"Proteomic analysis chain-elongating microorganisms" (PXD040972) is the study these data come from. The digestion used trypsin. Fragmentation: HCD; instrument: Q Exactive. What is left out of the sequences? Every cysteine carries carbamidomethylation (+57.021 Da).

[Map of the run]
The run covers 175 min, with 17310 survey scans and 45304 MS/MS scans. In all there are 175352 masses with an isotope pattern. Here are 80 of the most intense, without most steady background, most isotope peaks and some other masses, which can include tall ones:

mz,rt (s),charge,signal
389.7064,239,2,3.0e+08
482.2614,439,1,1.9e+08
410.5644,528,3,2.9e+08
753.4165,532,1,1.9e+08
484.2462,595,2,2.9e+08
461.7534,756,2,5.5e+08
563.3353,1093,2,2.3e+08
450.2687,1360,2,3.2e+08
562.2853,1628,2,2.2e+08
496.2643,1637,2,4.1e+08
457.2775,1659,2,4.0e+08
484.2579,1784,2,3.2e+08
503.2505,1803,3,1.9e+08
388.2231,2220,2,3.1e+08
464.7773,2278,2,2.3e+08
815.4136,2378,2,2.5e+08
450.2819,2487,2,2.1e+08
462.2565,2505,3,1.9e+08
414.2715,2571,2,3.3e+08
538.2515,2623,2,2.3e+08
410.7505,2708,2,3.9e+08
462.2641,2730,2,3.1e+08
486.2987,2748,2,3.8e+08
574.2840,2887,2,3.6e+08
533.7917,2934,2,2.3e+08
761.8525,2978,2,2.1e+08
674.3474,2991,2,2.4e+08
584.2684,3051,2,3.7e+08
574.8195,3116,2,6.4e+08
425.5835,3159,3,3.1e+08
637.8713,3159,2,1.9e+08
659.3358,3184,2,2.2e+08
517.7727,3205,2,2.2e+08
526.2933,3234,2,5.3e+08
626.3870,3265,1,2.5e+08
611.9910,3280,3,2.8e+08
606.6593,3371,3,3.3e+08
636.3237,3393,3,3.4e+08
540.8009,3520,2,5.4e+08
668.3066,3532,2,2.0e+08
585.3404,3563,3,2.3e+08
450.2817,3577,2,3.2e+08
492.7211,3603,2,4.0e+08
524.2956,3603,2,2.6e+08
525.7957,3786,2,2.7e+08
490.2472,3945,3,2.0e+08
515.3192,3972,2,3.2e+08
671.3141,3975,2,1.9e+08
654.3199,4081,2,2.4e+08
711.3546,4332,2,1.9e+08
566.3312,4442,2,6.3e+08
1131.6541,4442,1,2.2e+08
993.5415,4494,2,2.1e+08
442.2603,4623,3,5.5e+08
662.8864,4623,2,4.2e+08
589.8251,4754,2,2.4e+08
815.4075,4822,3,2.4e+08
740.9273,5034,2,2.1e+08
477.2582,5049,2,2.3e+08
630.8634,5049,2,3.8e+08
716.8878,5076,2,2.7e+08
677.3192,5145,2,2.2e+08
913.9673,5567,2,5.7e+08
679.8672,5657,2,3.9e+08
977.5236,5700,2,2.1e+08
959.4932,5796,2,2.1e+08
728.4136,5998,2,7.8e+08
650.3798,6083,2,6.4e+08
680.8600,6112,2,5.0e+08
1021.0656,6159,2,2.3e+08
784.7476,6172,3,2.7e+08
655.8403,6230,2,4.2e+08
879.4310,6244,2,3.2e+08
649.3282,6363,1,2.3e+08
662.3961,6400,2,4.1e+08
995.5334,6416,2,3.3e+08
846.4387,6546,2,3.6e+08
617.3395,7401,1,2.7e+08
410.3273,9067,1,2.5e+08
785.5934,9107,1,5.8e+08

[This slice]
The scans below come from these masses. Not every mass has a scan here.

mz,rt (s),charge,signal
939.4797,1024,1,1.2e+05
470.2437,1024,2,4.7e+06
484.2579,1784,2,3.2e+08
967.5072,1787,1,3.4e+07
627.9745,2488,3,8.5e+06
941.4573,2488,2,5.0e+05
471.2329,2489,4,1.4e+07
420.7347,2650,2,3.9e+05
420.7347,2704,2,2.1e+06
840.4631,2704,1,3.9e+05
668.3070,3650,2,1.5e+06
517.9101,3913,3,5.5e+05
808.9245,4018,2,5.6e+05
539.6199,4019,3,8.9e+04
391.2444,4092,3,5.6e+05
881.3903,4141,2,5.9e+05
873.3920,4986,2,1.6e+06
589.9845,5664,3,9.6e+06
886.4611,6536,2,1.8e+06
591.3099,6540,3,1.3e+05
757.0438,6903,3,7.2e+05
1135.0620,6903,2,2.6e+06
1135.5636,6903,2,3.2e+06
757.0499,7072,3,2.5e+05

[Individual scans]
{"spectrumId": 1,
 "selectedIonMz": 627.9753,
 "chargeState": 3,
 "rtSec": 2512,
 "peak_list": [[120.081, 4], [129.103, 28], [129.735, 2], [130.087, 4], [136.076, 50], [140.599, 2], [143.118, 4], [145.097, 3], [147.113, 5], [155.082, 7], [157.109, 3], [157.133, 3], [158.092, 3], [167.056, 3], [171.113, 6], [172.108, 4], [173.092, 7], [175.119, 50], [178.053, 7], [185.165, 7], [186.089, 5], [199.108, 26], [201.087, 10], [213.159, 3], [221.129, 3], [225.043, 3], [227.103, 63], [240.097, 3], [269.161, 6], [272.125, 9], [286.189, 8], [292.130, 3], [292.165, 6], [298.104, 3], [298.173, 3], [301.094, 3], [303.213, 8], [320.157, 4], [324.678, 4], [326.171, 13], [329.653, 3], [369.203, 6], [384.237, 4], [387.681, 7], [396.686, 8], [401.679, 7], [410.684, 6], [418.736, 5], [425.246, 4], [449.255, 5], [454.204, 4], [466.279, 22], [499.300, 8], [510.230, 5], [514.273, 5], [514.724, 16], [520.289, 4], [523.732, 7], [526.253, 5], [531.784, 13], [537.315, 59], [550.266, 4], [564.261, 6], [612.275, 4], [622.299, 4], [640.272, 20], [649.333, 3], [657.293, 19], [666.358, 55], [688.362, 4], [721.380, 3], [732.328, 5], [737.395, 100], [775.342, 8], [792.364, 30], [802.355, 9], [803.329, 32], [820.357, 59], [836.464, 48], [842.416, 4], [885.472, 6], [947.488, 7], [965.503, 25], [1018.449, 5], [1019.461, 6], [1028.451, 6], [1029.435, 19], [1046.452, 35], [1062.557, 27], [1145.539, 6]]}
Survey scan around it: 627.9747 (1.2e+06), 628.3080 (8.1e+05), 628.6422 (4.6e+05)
Best match: QADREGYPEVAEAYKR
Reliability: 0.99
Peak assignments:
- 175.119: y1 +R
- 303.213: y2 +K
- 466.279: y3 +Y
- 537.315: y4 +A
- 269.161: y4^2
- 666.358: y5 +E
- 737.395: y6 +A
- 369.203: y6^2
- 836.464: y7 +V
- 418.736: y7^2
- 965.503: y8 +E
- 1062.557: y9 +P
- 531.784: y9^2
- 657.293: b6
- 820.357: b7 +Y
- 410.684: b7^2
- 1046.452: b9 +PE
- 523.732: b9^2
- 157.109: y1-18
- 158.092: y1-17
- 286.189: y2-17
- 449.255: y3-17
- 520.289: y4-17
- 649.333: y5-17
- 324.678: y5-18^2
- 947.488: y8-18
- 298.104: b3-17
- 454.204: b4-17
- 292.130: b5-17^2
- 640.272: b6-17
- 802.355: b7-18
- 803.329: b7-17
- 401.679: b7-18^2
- 1028.451: b9-18
- 1029.435: b9-17
- 514.724: b9-18^2
- 564.261: b10-18^2
- 172.108: a2
- 792.364: a7
- 622.299: precursor-17^3
- 143.118: internal VA-28
- 171.113: internal VA
- 173.092: internal AE-28
- 199.108: internal PE-28
- 201.087: internal AE
- 227.103: internal PE
- 272.125: internal AEA
- 292.165: internal YK
- 326.171: internal PEV
- 526.253: internal PEVAE
- 136.076: imm Y

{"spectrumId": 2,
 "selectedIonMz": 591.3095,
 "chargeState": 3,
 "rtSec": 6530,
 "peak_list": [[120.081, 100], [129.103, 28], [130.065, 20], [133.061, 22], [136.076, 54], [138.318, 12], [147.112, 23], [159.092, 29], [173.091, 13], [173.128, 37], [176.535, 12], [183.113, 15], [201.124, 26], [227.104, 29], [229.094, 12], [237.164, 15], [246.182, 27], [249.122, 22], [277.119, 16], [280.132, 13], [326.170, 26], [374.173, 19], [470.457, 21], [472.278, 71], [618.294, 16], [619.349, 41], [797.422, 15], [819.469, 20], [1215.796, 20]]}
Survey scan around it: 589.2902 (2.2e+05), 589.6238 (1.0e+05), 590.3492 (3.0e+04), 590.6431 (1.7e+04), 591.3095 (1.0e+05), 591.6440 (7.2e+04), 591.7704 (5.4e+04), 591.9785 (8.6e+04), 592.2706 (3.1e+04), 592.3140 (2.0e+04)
Best match: EFIYTAEVTVFPEVK
Reliability: 0.90
Peak assignments:
- 147.112: y1 +K
- 246.182: y2 +V
- 472.278: y4 +PE
- 619.349: y5 +F
- 819.469: y7 +TV
- 277.119: b2 +EF
- 129.103: y1-18
- 249.122: a2
- 173.091: internal TA
- 173.128: internal VT-28
- 183.113: internal VT-18
- 201.124: internal VT
- 227.104: internal PE
- 326.170: internal PEV
- 374.173: internal FPE
- 120.081: imm F
- 136.076: imm Y

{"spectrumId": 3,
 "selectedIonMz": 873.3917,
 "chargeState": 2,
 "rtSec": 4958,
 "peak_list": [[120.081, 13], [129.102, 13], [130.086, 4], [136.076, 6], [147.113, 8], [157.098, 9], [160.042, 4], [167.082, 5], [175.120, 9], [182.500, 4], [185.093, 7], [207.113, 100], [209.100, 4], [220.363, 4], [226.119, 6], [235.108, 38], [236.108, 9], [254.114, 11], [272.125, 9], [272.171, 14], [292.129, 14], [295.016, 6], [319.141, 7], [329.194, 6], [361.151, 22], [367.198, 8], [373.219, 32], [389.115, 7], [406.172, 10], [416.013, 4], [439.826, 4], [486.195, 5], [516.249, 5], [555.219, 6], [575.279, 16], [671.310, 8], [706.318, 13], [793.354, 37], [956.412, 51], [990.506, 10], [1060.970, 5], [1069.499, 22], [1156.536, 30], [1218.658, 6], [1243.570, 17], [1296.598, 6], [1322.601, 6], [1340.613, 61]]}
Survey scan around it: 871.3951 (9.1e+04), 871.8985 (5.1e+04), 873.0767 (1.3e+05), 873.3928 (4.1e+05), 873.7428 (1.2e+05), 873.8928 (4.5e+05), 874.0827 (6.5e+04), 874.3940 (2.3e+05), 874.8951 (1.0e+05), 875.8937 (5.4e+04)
Best match: SFGNPSSLYSMSDTPR
Reliability: 0.99
Peak assignments:
- 175.120: y1 +R
- 272.171: y2 +P
- 373.219: y3 +T
- 575.279: y5 +SD
- 706.318: y6 +M
- 793.354: y7 +S
- 956.412: y8 +Y
- 1069.499: y9 +L
- 1156.536: y10 +S
- 1243.570: y11 +S
- 1340.613: y12 +P
- 235.108: b2 +SF
- 292.129: b3 +G
- 406.172: b4 +N
- 1322.601: y12-18
- 486.195: b5-17
- 207.113: a2
- 157.098: internal PS-28
- 167.082: internal PS-18
- 185.093: internal PS
- 254.114: internal PSS-18
- 272.125: internal PSS
- 319.141: internal FGN
- 120.081: imm F
- 136.076: imm Y

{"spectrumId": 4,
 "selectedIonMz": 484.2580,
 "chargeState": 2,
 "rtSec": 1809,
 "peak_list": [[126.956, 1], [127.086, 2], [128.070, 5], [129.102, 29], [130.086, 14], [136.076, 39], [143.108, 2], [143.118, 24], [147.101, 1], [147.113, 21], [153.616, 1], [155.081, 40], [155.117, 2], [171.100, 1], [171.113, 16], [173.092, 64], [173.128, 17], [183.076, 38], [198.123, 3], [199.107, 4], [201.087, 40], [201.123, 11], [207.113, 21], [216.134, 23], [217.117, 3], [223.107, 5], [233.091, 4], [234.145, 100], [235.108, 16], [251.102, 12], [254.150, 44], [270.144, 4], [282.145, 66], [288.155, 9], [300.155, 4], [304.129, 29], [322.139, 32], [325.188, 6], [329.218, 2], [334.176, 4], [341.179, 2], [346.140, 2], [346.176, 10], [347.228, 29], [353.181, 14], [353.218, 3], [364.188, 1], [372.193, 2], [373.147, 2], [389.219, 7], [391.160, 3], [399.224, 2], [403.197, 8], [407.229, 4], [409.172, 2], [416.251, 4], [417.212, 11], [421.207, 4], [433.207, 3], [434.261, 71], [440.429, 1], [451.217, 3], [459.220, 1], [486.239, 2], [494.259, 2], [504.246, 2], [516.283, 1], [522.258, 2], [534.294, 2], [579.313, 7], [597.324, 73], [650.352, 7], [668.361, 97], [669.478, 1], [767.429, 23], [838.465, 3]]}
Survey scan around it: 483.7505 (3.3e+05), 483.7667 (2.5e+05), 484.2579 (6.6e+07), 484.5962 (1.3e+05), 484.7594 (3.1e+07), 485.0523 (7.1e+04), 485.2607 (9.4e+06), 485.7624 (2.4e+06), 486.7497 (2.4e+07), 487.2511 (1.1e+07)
Best match: EAVAYSISK
Reliability: 0.99
Peak assignments:
- 147.113: y1 +K
- 234.145: y2 +S
- 347.228: y3 +I
- 434.261: y4 +S
- 597.324: y5 +Y
- 668.361: y6 +A
- 767.429: y7 +V
- 838.465: y8 +A
- 201.087: b2 +EA
- 300.155: b3 +V
- 129.102: y1-18
- 130.086: y1-17
- 216.134: y2-18
- 217.117: y2-17
- 329.218: y3-18
- 416.251: y4-18
- 579.313: y5-18
- 650.352: y6-18
- 183.076: b2-18
- 282.145: b3-18
- 353.181: b4-18
- 173.092: a2
- 143.118: internal AV-28
- 171.113: internal AV
- 173.128: internal SI-28
- 201.123: internal SI
- 207.113: internal AY-28
- 223.107: internal YS-28
- 233.091: internal YS-18
- 235.108: internal AY
- 251.102: internal YS
- 270.144: internal SIS-18
- 288.155: internal SIS
- 304.129: internal AYS-18
- 322.139: internal AYS
- 334.176: internal VAY
- 346.176: internal YSI-18
- 364.188: internal YSI
- 421.207: internal VAYS
- 451.217: internal YSIS
- 136.076: imm Y

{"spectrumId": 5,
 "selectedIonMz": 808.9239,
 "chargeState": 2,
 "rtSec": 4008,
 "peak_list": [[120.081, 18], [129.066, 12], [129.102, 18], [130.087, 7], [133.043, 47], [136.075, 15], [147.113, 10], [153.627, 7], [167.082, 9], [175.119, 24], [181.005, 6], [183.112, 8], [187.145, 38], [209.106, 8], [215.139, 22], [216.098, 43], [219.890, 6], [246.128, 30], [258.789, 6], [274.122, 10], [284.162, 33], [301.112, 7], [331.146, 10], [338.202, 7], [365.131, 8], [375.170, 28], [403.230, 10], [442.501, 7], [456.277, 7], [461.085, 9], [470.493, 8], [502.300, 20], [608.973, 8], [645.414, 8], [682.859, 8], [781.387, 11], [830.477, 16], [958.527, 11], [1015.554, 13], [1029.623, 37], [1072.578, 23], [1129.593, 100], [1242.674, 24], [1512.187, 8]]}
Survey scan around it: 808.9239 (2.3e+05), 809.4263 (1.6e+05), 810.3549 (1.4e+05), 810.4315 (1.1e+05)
Best match: TLCIGGGQGTAVVVER
Reliability: 0.99
Peak assignments:
- 175.119: y1 +R
- 403.230: y3 +VE
- 502.300: y4 +V
- 830.477: y8
- 958.527: y9 +Q
- 1015.554: y10 +G
- 1072.578: y11 +G
- 1129.593: y12 +G
- 1242.674: y13 +I
- 215.139: b2 +TL
- 375.170: b3 +C
- 187.145: a2
- 246.128: internal LC-28
- 274.122: internal LC
- 331.146: internal CIG
- 133.043: imm C(cam)

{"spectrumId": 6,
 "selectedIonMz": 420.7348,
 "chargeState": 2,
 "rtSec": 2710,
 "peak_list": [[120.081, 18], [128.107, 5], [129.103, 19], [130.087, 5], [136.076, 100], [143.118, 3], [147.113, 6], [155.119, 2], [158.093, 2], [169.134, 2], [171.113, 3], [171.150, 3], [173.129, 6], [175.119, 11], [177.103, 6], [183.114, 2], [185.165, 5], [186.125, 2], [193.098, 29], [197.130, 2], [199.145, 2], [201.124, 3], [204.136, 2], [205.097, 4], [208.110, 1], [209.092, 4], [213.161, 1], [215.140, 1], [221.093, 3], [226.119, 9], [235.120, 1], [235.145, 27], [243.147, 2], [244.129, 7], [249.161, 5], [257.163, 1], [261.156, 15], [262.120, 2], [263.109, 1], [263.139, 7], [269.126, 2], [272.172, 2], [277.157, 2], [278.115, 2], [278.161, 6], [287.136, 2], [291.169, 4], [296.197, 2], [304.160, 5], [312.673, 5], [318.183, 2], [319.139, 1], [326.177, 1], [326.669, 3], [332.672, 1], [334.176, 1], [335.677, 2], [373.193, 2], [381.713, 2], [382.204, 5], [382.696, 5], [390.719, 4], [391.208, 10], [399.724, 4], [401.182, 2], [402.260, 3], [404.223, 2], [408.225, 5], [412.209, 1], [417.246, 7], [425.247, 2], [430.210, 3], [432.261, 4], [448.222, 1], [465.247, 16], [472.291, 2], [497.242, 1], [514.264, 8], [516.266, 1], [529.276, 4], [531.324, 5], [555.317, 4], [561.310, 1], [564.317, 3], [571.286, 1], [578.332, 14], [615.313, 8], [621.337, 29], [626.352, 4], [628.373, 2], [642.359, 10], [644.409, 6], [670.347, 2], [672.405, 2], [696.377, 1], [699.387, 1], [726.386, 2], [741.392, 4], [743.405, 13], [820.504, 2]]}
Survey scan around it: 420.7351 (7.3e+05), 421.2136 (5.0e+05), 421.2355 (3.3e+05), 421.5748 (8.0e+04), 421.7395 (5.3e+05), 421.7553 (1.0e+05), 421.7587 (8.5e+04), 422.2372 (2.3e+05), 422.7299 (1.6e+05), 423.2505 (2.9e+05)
Best match: VYIGFNK
Reliability: 0.99
Peak assignments:
- 147.113: y1 +K
- 261.156: y2 +N
- 408.225: y3 +F
- 465.247: y4 +G
- 578.332: y5 +I
- 741.392: y6 +Y
- 263.139: b2 +VY
- 129.103: y1-18
- 130.087: y1-17
- 243.147: y2-18
- 244.129: y2-17
- 448.222: y4-17
- 561.310: y5-17
- 235.145: a2
- 318.183: internal IGF
- 319.139: internal GFN
- 334.176: internal YIG
- 120.081: imm F
- 136.076: imm Y

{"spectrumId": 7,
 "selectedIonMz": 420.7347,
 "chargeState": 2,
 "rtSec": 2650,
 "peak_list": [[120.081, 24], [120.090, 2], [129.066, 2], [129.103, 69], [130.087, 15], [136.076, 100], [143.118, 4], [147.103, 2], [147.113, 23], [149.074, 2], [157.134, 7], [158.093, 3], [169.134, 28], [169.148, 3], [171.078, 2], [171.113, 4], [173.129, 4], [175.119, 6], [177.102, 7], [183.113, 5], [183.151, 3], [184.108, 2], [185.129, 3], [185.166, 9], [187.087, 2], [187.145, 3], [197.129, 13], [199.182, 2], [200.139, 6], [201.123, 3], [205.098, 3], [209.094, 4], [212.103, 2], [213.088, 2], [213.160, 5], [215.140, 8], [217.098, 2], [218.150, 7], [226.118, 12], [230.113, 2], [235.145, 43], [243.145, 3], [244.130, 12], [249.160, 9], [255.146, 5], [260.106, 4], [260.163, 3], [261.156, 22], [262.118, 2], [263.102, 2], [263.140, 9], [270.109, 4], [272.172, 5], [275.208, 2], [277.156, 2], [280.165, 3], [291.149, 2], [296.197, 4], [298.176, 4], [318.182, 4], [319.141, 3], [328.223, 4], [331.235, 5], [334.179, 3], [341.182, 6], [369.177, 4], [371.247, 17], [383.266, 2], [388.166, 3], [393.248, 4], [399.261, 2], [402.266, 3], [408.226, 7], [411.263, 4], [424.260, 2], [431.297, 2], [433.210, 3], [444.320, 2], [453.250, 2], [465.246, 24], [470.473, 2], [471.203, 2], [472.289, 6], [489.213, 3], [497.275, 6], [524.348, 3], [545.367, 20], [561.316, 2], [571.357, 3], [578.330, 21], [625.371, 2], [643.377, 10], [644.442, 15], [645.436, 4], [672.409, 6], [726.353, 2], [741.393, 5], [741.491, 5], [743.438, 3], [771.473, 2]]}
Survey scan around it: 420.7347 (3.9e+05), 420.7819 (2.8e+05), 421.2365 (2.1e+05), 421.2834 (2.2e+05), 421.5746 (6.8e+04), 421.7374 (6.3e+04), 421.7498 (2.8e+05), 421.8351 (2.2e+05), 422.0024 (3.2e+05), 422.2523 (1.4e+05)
Same precursor as scan 6. The peaks in common include scan 6's b2, y1, y2, y3, y4, y5 and y6.
Best match: VYIGFNK
Reliability: 0.99
Peak assignments:
- 147.113: y1 +K
- 261.156: y2 +N
- 408.226: y3 +F
- 465.246: y4 +G
- 578.330: y5 +I
- 741.393: y6 +Y
- 263.140: b2 +VY
- 129.103: y1-18
- 130.087: y1-17
- 243.145: y2-18
- 244.130: y2-17
- 235.145: a2
- 318.182: internal IGF
- 319.141: internal GFN
- 334.179: internal YIG
- 120.081: imm F
- 136.076: imm Y

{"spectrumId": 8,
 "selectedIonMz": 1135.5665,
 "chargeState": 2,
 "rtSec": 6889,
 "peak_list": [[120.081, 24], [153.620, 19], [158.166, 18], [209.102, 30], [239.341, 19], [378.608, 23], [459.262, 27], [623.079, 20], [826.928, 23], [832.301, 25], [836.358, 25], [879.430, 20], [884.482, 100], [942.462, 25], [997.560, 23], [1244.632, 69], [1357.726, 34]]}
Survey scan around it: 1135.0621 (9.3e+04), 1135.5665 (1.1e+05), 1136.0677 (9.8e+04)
Best match: SGISSFDAFISCLPAGTVSGAPK isolated at M+1
Reliability: 0.60
Peak assignments:
- 459.262: y5
- 884.482: y10
- 997.560: y11 +L
- 1244.632: y13 +SC
- 1357.726: y14 +I
- 120.081: imm F

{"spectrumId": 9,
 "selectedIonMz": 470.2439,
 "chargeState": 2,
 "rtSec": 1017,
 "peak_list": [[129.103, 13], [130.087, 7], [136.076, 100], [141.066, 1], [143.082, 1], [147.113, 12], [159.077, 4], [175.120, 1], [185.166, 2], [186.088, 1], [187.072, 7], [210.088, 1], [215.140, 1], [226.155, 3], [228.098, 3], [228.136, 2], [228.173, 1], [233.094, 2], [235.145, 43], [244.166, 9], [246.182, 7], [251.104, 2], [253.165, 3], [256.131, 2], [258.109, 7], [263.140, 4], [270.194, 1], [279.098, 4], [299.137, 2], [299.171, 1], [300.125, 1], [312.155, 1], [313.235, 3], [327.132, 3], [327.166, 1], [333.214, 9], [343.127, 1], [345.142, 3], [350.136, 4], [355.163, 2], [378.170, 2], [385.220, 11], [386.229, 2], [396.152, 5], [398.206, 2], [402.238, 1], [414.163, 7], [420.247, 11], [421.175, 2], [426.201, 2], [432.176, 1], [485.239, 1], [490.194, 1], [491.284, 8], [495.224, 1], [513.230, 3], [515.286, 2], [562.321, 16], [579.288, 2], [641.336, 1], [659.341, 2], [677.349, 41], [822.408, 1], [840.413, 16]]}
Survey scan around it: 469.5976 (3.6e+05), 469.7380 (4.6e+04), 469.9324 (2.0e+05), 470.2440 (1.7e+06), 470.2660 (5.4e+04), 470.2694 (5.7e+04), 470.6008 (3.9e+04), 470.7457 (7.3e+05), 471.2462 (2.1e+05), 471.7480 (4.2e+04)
Best match: VYDAASSVK
Reliability: 0.99
Peak assignments:
- 147.113: y1 +K
- 246.182: y2 +V
- 333.214: y3 +S
- 420.247: y4 +S
- 491.284: y5 +A
- 562.321: y6 +A
- 677.349: y7 +D
- 840.413: y8 +Y
- 263.140: b2 +VY
- 378.170: b3 +D
- 129.103: y1-18
- 130.087: y1-17
- 228.173: y2-18
- 402.238: y4-18
- 659.341: y7-18
- 822.408: y8-18
- 235.145: a2
- 141.066: internal AS-18
- 143.082: internal AA
- 159.077: internal AS
- 187.072: internal DA
- 251.104: internal YD-28
- 258.109: internal DAA
- 279.098: internal YD
- 345.142: internal DAAS
- 350.136: internal YDA
- 421.175: internal YDAA
- 136.076: imm Y

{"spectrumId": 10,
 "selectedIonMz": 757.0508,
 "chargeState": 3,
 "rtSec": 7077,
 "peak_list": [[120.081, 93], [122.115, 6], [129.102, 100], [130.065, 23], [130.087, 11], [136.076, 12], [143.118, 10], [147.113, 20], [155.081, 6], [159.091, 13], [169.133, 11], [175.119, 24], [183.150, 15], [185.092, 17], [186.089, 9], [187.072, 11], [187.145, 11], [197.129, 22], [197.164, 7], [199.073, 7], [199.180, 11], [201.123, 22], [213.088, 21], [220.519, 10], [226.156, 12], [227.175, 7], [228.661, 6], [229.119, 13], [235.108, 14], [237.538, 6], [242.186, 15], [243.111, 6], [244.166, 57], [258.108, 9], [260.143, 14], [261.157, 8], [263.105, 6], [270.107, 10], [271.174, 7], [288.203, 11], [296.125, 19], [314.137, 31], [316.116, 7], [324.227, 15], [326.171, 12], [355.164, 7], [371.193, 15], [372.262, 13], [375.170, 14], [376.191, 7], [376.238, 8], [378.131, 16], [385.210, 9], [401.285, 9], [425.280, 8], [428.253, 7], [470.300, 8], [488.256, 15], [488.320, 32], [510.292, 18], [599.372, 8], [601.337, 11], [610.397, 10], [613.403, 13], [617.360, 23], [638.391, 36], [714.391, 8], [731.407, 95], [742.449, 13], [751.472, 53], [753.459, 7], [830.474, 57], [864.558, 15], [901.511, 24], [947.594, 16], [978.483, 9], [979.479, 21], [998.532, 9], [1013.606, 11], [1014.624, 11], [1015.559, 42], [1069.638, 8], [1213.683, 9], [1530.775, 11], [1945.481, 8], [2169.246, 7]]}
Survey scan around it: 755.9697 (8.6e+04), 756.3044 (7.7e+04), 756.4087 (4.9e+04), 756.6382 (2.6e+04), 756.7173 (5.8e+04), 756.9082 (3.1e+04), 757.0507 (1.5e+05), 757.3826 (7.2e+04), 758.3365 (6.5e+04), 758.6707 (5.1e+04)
Best match: MKDIIFDDFQNAVNESLLR isolated at M+1
Reliability: 0.99
Peak assignments:
- 175.119: y1 +R
- 288.203: y2 +L
- 401.285: y3 +L
- 488.320: y4 +S
- 617.360: y5 +E
- 731.407: y6 +N
- 830.474: y7 +V
- 901.511: y8 +A
- 1015.559: y9 +N
- 260.143: b2 +MK
- 375.170: b3 +D
- 488.256: b4 +I
- 601.337: b5 +I
- 271.174: y2-17
- 998.532: y9-17
- 378.131: internal FDD
- 470.300: internal KDII
- 120.081: imm F

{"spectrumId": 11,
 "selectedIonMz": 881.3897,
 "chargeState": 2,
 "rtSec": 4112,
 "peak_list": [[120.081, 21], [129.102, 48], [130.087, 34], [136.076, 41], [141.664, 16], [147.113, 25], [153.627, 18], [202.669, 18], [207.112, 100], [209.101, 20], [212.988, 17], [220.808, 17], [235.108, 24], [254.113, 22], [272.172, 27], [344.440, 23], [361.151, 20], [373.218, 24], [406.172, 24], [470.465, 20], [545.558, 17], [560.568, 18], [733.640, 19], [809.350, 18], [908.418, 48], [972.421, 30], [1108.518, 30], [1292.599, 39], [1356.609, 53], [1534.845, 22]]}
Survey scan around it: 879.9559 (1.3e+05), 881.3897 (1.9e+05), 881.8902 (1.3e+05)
Against scan 3, this peptide measures about 16.00 Da heavier. Recurring here: scan 3's b2, b4, y2 and y3. Shifted by that mass: that scan's y7 to 809.350, y12 to 1356.609.
Best match: SFGNPSSLYSM(ox)SDTPR
Reliability: 0.90
Peak assignments:
- 272.172: y2 +PR
- 373.218: y3 +T
- 809.350: y7
- 1356.609: y12
- 235.108: b2 +SF
- 406.172: b4 +GN
- 207.112: a2
- 120.081: imm F
- 136.076: imm Y

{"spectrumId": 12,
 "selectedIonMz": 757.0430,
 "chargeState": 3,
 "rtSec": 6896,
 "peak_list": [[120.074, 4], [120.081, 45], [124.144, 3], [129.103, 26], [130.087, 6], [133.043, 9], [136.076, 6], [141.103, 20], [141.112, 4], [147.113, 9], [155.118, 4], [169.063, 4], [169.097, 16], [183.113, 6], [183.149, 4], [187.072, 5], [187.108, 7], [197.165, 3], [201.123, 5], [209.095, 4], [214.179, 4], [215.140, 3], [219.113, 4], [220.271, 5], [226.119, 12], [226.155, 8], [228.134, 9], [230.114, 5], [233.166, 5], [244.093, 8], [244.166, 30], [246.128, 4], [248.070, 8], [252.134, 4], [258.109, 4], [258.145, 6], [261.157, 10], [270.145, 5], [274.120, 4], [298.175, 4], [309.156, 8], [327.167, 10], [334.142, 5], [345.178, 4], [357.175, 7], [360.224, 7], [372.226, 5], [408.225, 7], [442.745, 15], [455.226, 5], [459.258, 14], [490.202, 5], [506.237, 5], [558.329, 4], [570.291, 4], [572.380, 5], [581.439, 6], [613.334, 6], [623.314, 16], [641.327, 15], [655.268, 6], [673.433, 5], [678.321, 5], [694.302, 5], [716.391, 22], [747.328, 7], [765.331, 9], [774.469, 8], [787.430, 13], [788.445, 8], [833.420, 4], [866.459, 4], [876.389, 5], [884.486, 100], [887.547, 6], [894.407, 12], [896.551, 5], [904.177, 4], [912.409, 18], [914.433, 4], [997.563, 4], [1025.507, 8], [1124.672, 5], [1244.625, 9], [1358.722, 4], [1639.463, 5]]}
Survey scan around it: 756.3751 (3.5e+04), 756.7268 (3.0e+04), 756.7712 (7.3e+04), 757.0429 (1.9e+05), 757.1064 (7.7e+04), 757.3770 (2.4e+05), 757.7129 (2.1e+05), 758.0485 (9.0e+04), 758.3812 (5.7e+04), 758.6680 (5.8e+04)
Best match: SGISSFDAFISCLPAGTVSGAPK
Reliability: 0.99
Peak assignments:
- 147.113: y1 +K
- 244.166: y2 +P
- 372.226: y4 +GA
- 459.258: y5 +S
- 558.329: y6 +V
- 716.391: y8 +GT
- 787.430: y9 +A
- 884.486: y10 +P
- 442.745: y10^2
- 997.563: y11 +L
- 1244.625: y13 +SC
- 258.145: b3 +SGI
- 345.178: b4 +S
- 694.302: b7 +SFD
- 765.331: b8 +A
- 912.409: b9 +F
- 1025.507: b10 +I
- 129.103: y1-18
- 130.087: y1-17
- 226.155: y2-18
- 298.175: y3-17
- 866.459: y10-18
- 570.291: y12-18^2
- 327.167: b4-18
- 747.328: b8-18
- 894.407: b9-18
- 141.103: internal PA-28
- 169.097: internal PA
- 183.113: internal IS-18
- 187.072: internal DA
- 187.108: internal VS
- 201.123: internal IS
- 219.113: internal AF
- 226.119: internal PAG
- 230.114: internal AGT
- 246.128: internal CL-28
- 248.070: internal SC
- 274.120: internal CL
- 334.142: internal FDA
- 120.081: imm F
- 133.043: imm C(cam)

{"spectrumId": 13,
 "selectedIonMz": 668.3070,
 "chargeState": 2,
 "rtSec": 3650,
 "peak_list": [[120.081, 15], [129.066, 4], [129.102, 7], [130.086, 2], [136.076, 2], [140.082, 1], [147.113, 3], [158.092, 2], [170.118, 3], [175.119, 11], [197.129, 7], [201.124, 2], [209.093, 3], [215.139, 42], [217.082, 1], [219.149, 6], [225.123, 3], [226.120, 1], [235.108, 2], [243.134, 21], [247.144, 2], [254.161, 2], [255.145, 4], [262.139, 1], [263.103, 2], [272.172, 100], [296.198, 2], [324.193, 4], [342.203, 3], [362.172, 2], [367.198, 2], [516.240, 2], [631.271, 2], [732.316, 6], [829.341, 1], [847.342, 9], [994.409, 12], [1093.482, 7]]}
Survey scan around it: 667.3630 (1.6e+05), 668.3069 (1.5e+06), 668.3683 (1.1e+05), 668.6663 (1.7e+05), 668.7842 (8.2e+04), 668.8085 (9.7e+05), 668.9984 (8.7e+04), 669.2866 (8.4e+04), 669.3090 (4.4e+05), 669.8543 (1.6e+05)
Best match: E(me)VVFDTDEDPR
Reliability: 0.90
Peak assignments:
- 175.119: y1 +R
- 272.172: y2 +P
- 516.240: y4 +ED
- 631.271: y5 +D
- 732.316: y6 +T
- 847.342: y7 +D
- 994.409: y8 +F
- 1093.482: y9 +V
- 243.134: b2 +E(me)V
- 342.203: b3 +V
- 158.092: y1-17
- 254.161: y2-18
- 255.145: y2-17
- 225.123: b2-18
- 324.193: b3-18
- 215.139: a2
- 217.082: internal DT
- 219.149: internal VF-28
- 235.108: internal FD-28
- 247.144: internal VF
- 263.103: internal FD
- 362.172: internal VFD
- 120.081: imm F

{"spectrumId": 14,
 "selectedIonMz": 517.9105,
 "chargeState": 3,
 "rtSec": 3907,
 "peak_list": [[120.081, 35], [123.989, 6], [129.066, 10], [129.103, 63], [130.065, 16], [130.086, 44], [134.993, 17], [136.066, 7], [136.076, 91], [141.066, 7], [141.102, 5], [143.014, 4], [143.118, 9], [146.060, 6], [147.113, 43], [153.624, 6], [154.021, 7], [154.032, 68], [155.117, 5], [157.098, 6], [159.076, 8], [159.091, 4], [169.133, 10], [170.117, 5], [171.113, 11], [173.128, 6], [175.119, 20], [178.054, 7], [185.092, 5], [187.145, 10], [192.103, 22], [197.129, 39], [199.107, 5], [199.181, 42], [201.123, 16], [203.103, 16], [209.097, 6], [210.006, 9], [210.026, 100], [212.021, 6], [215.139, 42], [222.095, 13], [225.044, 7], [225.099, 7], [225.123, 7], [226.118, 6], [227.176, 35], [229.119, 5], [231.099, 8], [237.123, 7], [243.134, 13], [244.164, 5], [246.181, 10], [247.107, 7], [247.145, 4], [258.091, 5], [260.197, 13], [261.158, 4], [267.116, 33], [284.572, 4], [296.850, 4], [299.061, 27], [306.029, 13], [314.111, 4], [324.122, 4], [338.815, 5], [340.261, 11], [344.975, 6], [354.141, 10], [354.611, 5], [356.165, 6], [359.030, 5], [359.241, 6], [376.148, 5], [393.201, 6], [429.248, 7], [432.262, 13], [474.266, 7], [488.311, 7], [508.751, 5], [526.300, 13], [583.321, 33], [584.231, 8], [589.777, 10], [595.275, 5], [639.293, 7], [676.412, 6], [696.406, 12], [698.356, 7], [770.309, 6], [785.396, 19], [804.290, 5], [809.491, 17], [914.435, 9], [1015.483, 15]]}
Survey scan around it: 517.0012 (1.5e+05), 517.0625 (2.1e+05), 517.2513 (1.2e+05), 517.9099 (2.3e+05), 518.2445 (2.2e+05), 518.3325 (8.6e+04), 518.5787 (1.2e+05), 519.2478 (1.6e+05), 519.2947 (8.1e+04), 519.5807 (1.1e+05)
Best match: ELMYTESHEWVK
Reliability: 0.99
Peak assignments:
- 147.113: y1 +K
- 246.181: y2 +V
- 432.262: y3 +W
- 698.356: y5 +HE
- 785.396: y6 +S
- 393.201: y6^2
- 914.435: y7 +E
- 1015.483: y8 +T
- 589.777: y9^2 +Y
- 243.134: b2 +EL
- 129.103: y1-18
- 130.086: y1-17
- 225.123: b2-18
- 356.165: b3-18
- 215.139: a2
- 354.141: internal ESH
- 136.076: imm Y
- 159.091: imm W

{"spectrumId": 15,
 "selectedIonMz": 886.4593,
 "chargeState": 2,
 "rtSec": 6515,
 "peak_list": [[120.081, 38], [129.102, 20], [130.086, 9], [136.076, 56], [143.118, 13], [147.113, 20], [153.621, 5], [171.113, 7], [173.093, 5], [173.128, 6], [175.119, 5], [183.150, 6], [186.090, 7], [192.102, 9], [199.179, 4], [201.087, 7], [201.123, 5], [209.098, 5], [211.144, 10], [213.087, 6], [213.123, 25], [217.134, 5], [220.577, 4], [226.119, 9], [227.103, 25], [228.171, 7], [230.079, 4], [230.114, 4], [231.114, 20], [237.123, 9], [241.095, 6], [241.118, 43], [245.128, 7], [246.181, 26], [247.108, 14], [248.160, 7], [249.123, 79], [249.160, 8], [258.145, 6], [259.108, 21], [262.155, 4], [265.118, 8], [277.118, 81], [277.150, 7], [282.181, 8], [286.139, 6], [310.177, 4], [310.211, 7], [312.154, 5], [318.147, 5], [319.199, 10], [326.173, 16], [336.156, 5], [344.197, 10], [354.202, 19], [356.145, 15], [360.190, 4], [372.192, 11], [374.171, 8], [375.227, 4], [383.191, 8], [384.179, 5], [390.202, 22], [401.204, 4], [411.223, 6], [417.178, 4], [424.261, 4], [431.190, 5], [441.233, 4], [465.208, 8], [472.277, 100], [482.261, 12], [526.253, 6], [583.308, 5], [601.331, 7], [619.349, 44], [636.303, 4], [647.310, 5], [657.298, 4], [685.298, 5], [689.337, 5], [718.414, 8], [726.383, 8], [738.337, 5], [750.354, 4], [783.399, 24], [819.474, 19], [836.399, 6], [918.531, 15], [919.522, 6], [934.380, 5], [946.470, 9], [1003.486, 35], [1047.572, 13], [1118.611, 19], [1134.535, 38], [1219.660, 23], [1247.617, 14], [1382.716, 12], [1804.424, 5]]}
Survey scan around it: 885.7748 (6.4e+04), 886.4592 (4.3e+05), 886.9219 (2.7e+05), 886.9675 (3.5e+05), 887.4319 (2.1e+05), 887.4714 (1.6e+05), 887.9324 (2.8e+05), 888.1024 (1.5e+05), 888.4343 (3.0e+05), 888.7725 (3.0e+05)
The same neutral mass as scan 2, at another charge and at about the same time. The peaks in common include scan 2's b2, y1, y2, y4 and y5.
Best match: EFIYTAEVTVFPEVK
Reliability: 0.99
Peak assignments:
- 147.113: y1 +K
- 246.181: y2 +V
- 375.227: y3 +E
- 472.277: y4 +P
- 619.349: y5 +F
- 718.414: y6 +V
- 918.531: y8 +VT
- 1047.572: y9 +E
- 1118.611: y10 +A
- 1219.660: y11 +T
- 1382.716: y12 +Y
- 277.118: b2 +EF
- 390.202: b3 +I
- 129.102: y1-18
- 130.086: y1-17
- 228.171: y2-18
- 601.331: y5-18
- 259.108: b2-18
- 372.192: b3-18
- 636.303: b5-18
- 249.123: a2
- 173.093: internal TA
- 173.128: internal VT-28
- 201.087: internal AE
- 201.123: internal VT
- 217.134: internal FP-28
- 227.103: internal PE
- 237.123: internal YT-28
- 245.128: internal FP
- 247.108: internal YT-18
- 265.118: internal YT
- 318.147: internal YTA-18
- 326.173: internal PEV
- 336.156: internal YTA
- 344.197: internal VFP
- 374.171: internal FPE
- 401.204: internal TAEV
- 120.081: imm F
- 136.076: imm Y

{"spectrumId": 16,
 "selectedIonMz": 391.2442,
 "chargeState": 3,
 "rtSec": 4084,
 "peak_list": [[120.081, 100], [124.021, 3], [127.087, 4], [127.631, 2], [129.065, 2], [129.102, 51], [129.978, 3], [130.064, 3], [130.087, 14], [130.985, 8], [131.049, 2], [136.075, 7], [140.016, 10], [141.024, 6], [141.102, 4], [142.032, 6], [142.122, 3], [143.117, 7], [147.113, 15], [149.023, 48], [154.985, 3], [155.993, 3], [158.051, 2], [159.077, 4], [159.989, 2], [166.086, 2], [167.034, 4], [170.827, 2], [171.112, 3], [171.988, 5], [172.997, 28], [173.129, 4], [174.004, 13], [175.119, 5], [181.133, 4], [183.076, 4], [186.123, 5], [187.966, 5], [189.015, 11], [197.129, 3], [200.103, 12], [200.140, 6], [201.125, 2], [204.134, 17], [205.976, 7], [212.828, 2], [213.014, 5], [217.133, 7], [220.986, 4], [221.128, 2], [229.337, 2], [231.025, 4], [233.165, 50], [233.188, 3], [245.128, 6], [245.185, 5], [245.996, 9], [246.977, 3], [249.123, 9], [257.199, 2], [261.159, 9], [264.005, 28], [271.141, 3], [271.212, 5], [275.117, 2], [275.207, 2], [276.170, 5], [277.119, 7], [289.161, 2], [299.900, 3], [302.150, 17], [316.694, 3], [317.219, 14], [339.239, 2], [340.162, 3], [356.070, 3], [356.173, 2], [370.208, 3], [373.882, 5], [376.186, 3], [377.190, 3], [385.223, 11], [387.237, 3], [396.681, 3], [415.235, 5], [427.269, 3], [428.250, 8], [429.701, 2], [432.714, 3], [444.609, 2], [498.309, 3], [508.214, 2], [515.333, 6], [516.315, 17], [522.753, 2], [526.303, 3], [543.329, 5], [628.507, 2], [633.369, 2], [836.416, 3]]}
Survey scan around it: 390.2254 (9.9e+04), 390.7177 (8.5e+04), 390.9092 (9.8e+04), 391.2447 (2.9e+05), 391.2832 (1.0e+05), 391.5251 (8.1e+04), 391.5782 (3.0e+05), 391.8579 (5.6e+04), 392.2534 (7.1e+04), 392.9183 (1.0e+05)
Best match: KIPFGIAQIGK
Reliability: 0.85
Peak assignments:
- 147.113: y1 +K
- 204.134: y2 +G
- 317.219: y3 +I
- 516.315: y5 +AQ
- 339.239: b3 +KIP
- 543.329: b5 +FG
- 129.102: y1-18
- 130.087: y1-17
- 186.123: y2-18
- 427.269: y4-18
- 526.303: b5-17
- 515.333: a5
- 302.150: internal PFG
- 370.208: internal GIAQ
- 415.235: internal IPFG
- 120.081: imm F

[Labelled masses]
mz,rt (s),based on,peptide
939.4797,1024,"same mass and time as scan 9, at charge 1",VYDAASSVK
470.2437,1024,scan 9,VYDAASSVK
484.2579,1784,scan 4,EAVAYSISK
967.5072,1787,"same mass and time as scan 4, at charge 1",EAVAYSISK
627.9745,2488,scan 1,QADREGYPEVAEAYKR
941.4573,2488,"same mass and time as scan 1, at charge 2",QADREGYPEVAEAYKR
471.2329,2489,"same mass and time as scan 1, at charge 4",QADREGYPEVAEAYKR
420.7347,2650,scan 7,VYIGFNK
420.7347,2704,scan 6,VYIGFNK
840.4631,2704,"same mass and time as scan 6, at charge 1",VYIGFNK
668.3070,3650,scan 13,E(me)VVFDTDEDPR
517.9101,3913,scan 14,ELMYTESHEWVK
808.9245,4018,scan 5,TLCIGGGQGTAVVVER
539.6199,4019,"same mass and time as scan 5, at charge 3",TLCIGGGQGTAVVVER
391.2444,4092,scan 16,KIPFGIAQIGK
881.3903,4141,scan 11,SFGNPSSLYSM(ox)SDTPR
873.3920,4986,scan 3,SFGNPSSLYSMSDTPR
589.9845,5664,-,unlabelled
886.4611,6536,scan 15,EFIYTAEVTVFPEVK
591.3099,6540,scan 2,EFIYTAEVTVFPEVK
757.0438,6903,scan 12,SGISSFDAFISCLPAGTVSGAPK
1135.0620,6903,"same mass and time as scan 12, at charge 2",SGISSFDAFISCLPAGTVSGAPK
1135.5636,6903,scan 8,SGISSFDAFISCLPAGTVSGAPK isolated at M+1 (uncertain)
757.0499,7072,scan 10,MKDIIFDDFQNAVNESLLR isolated at M+1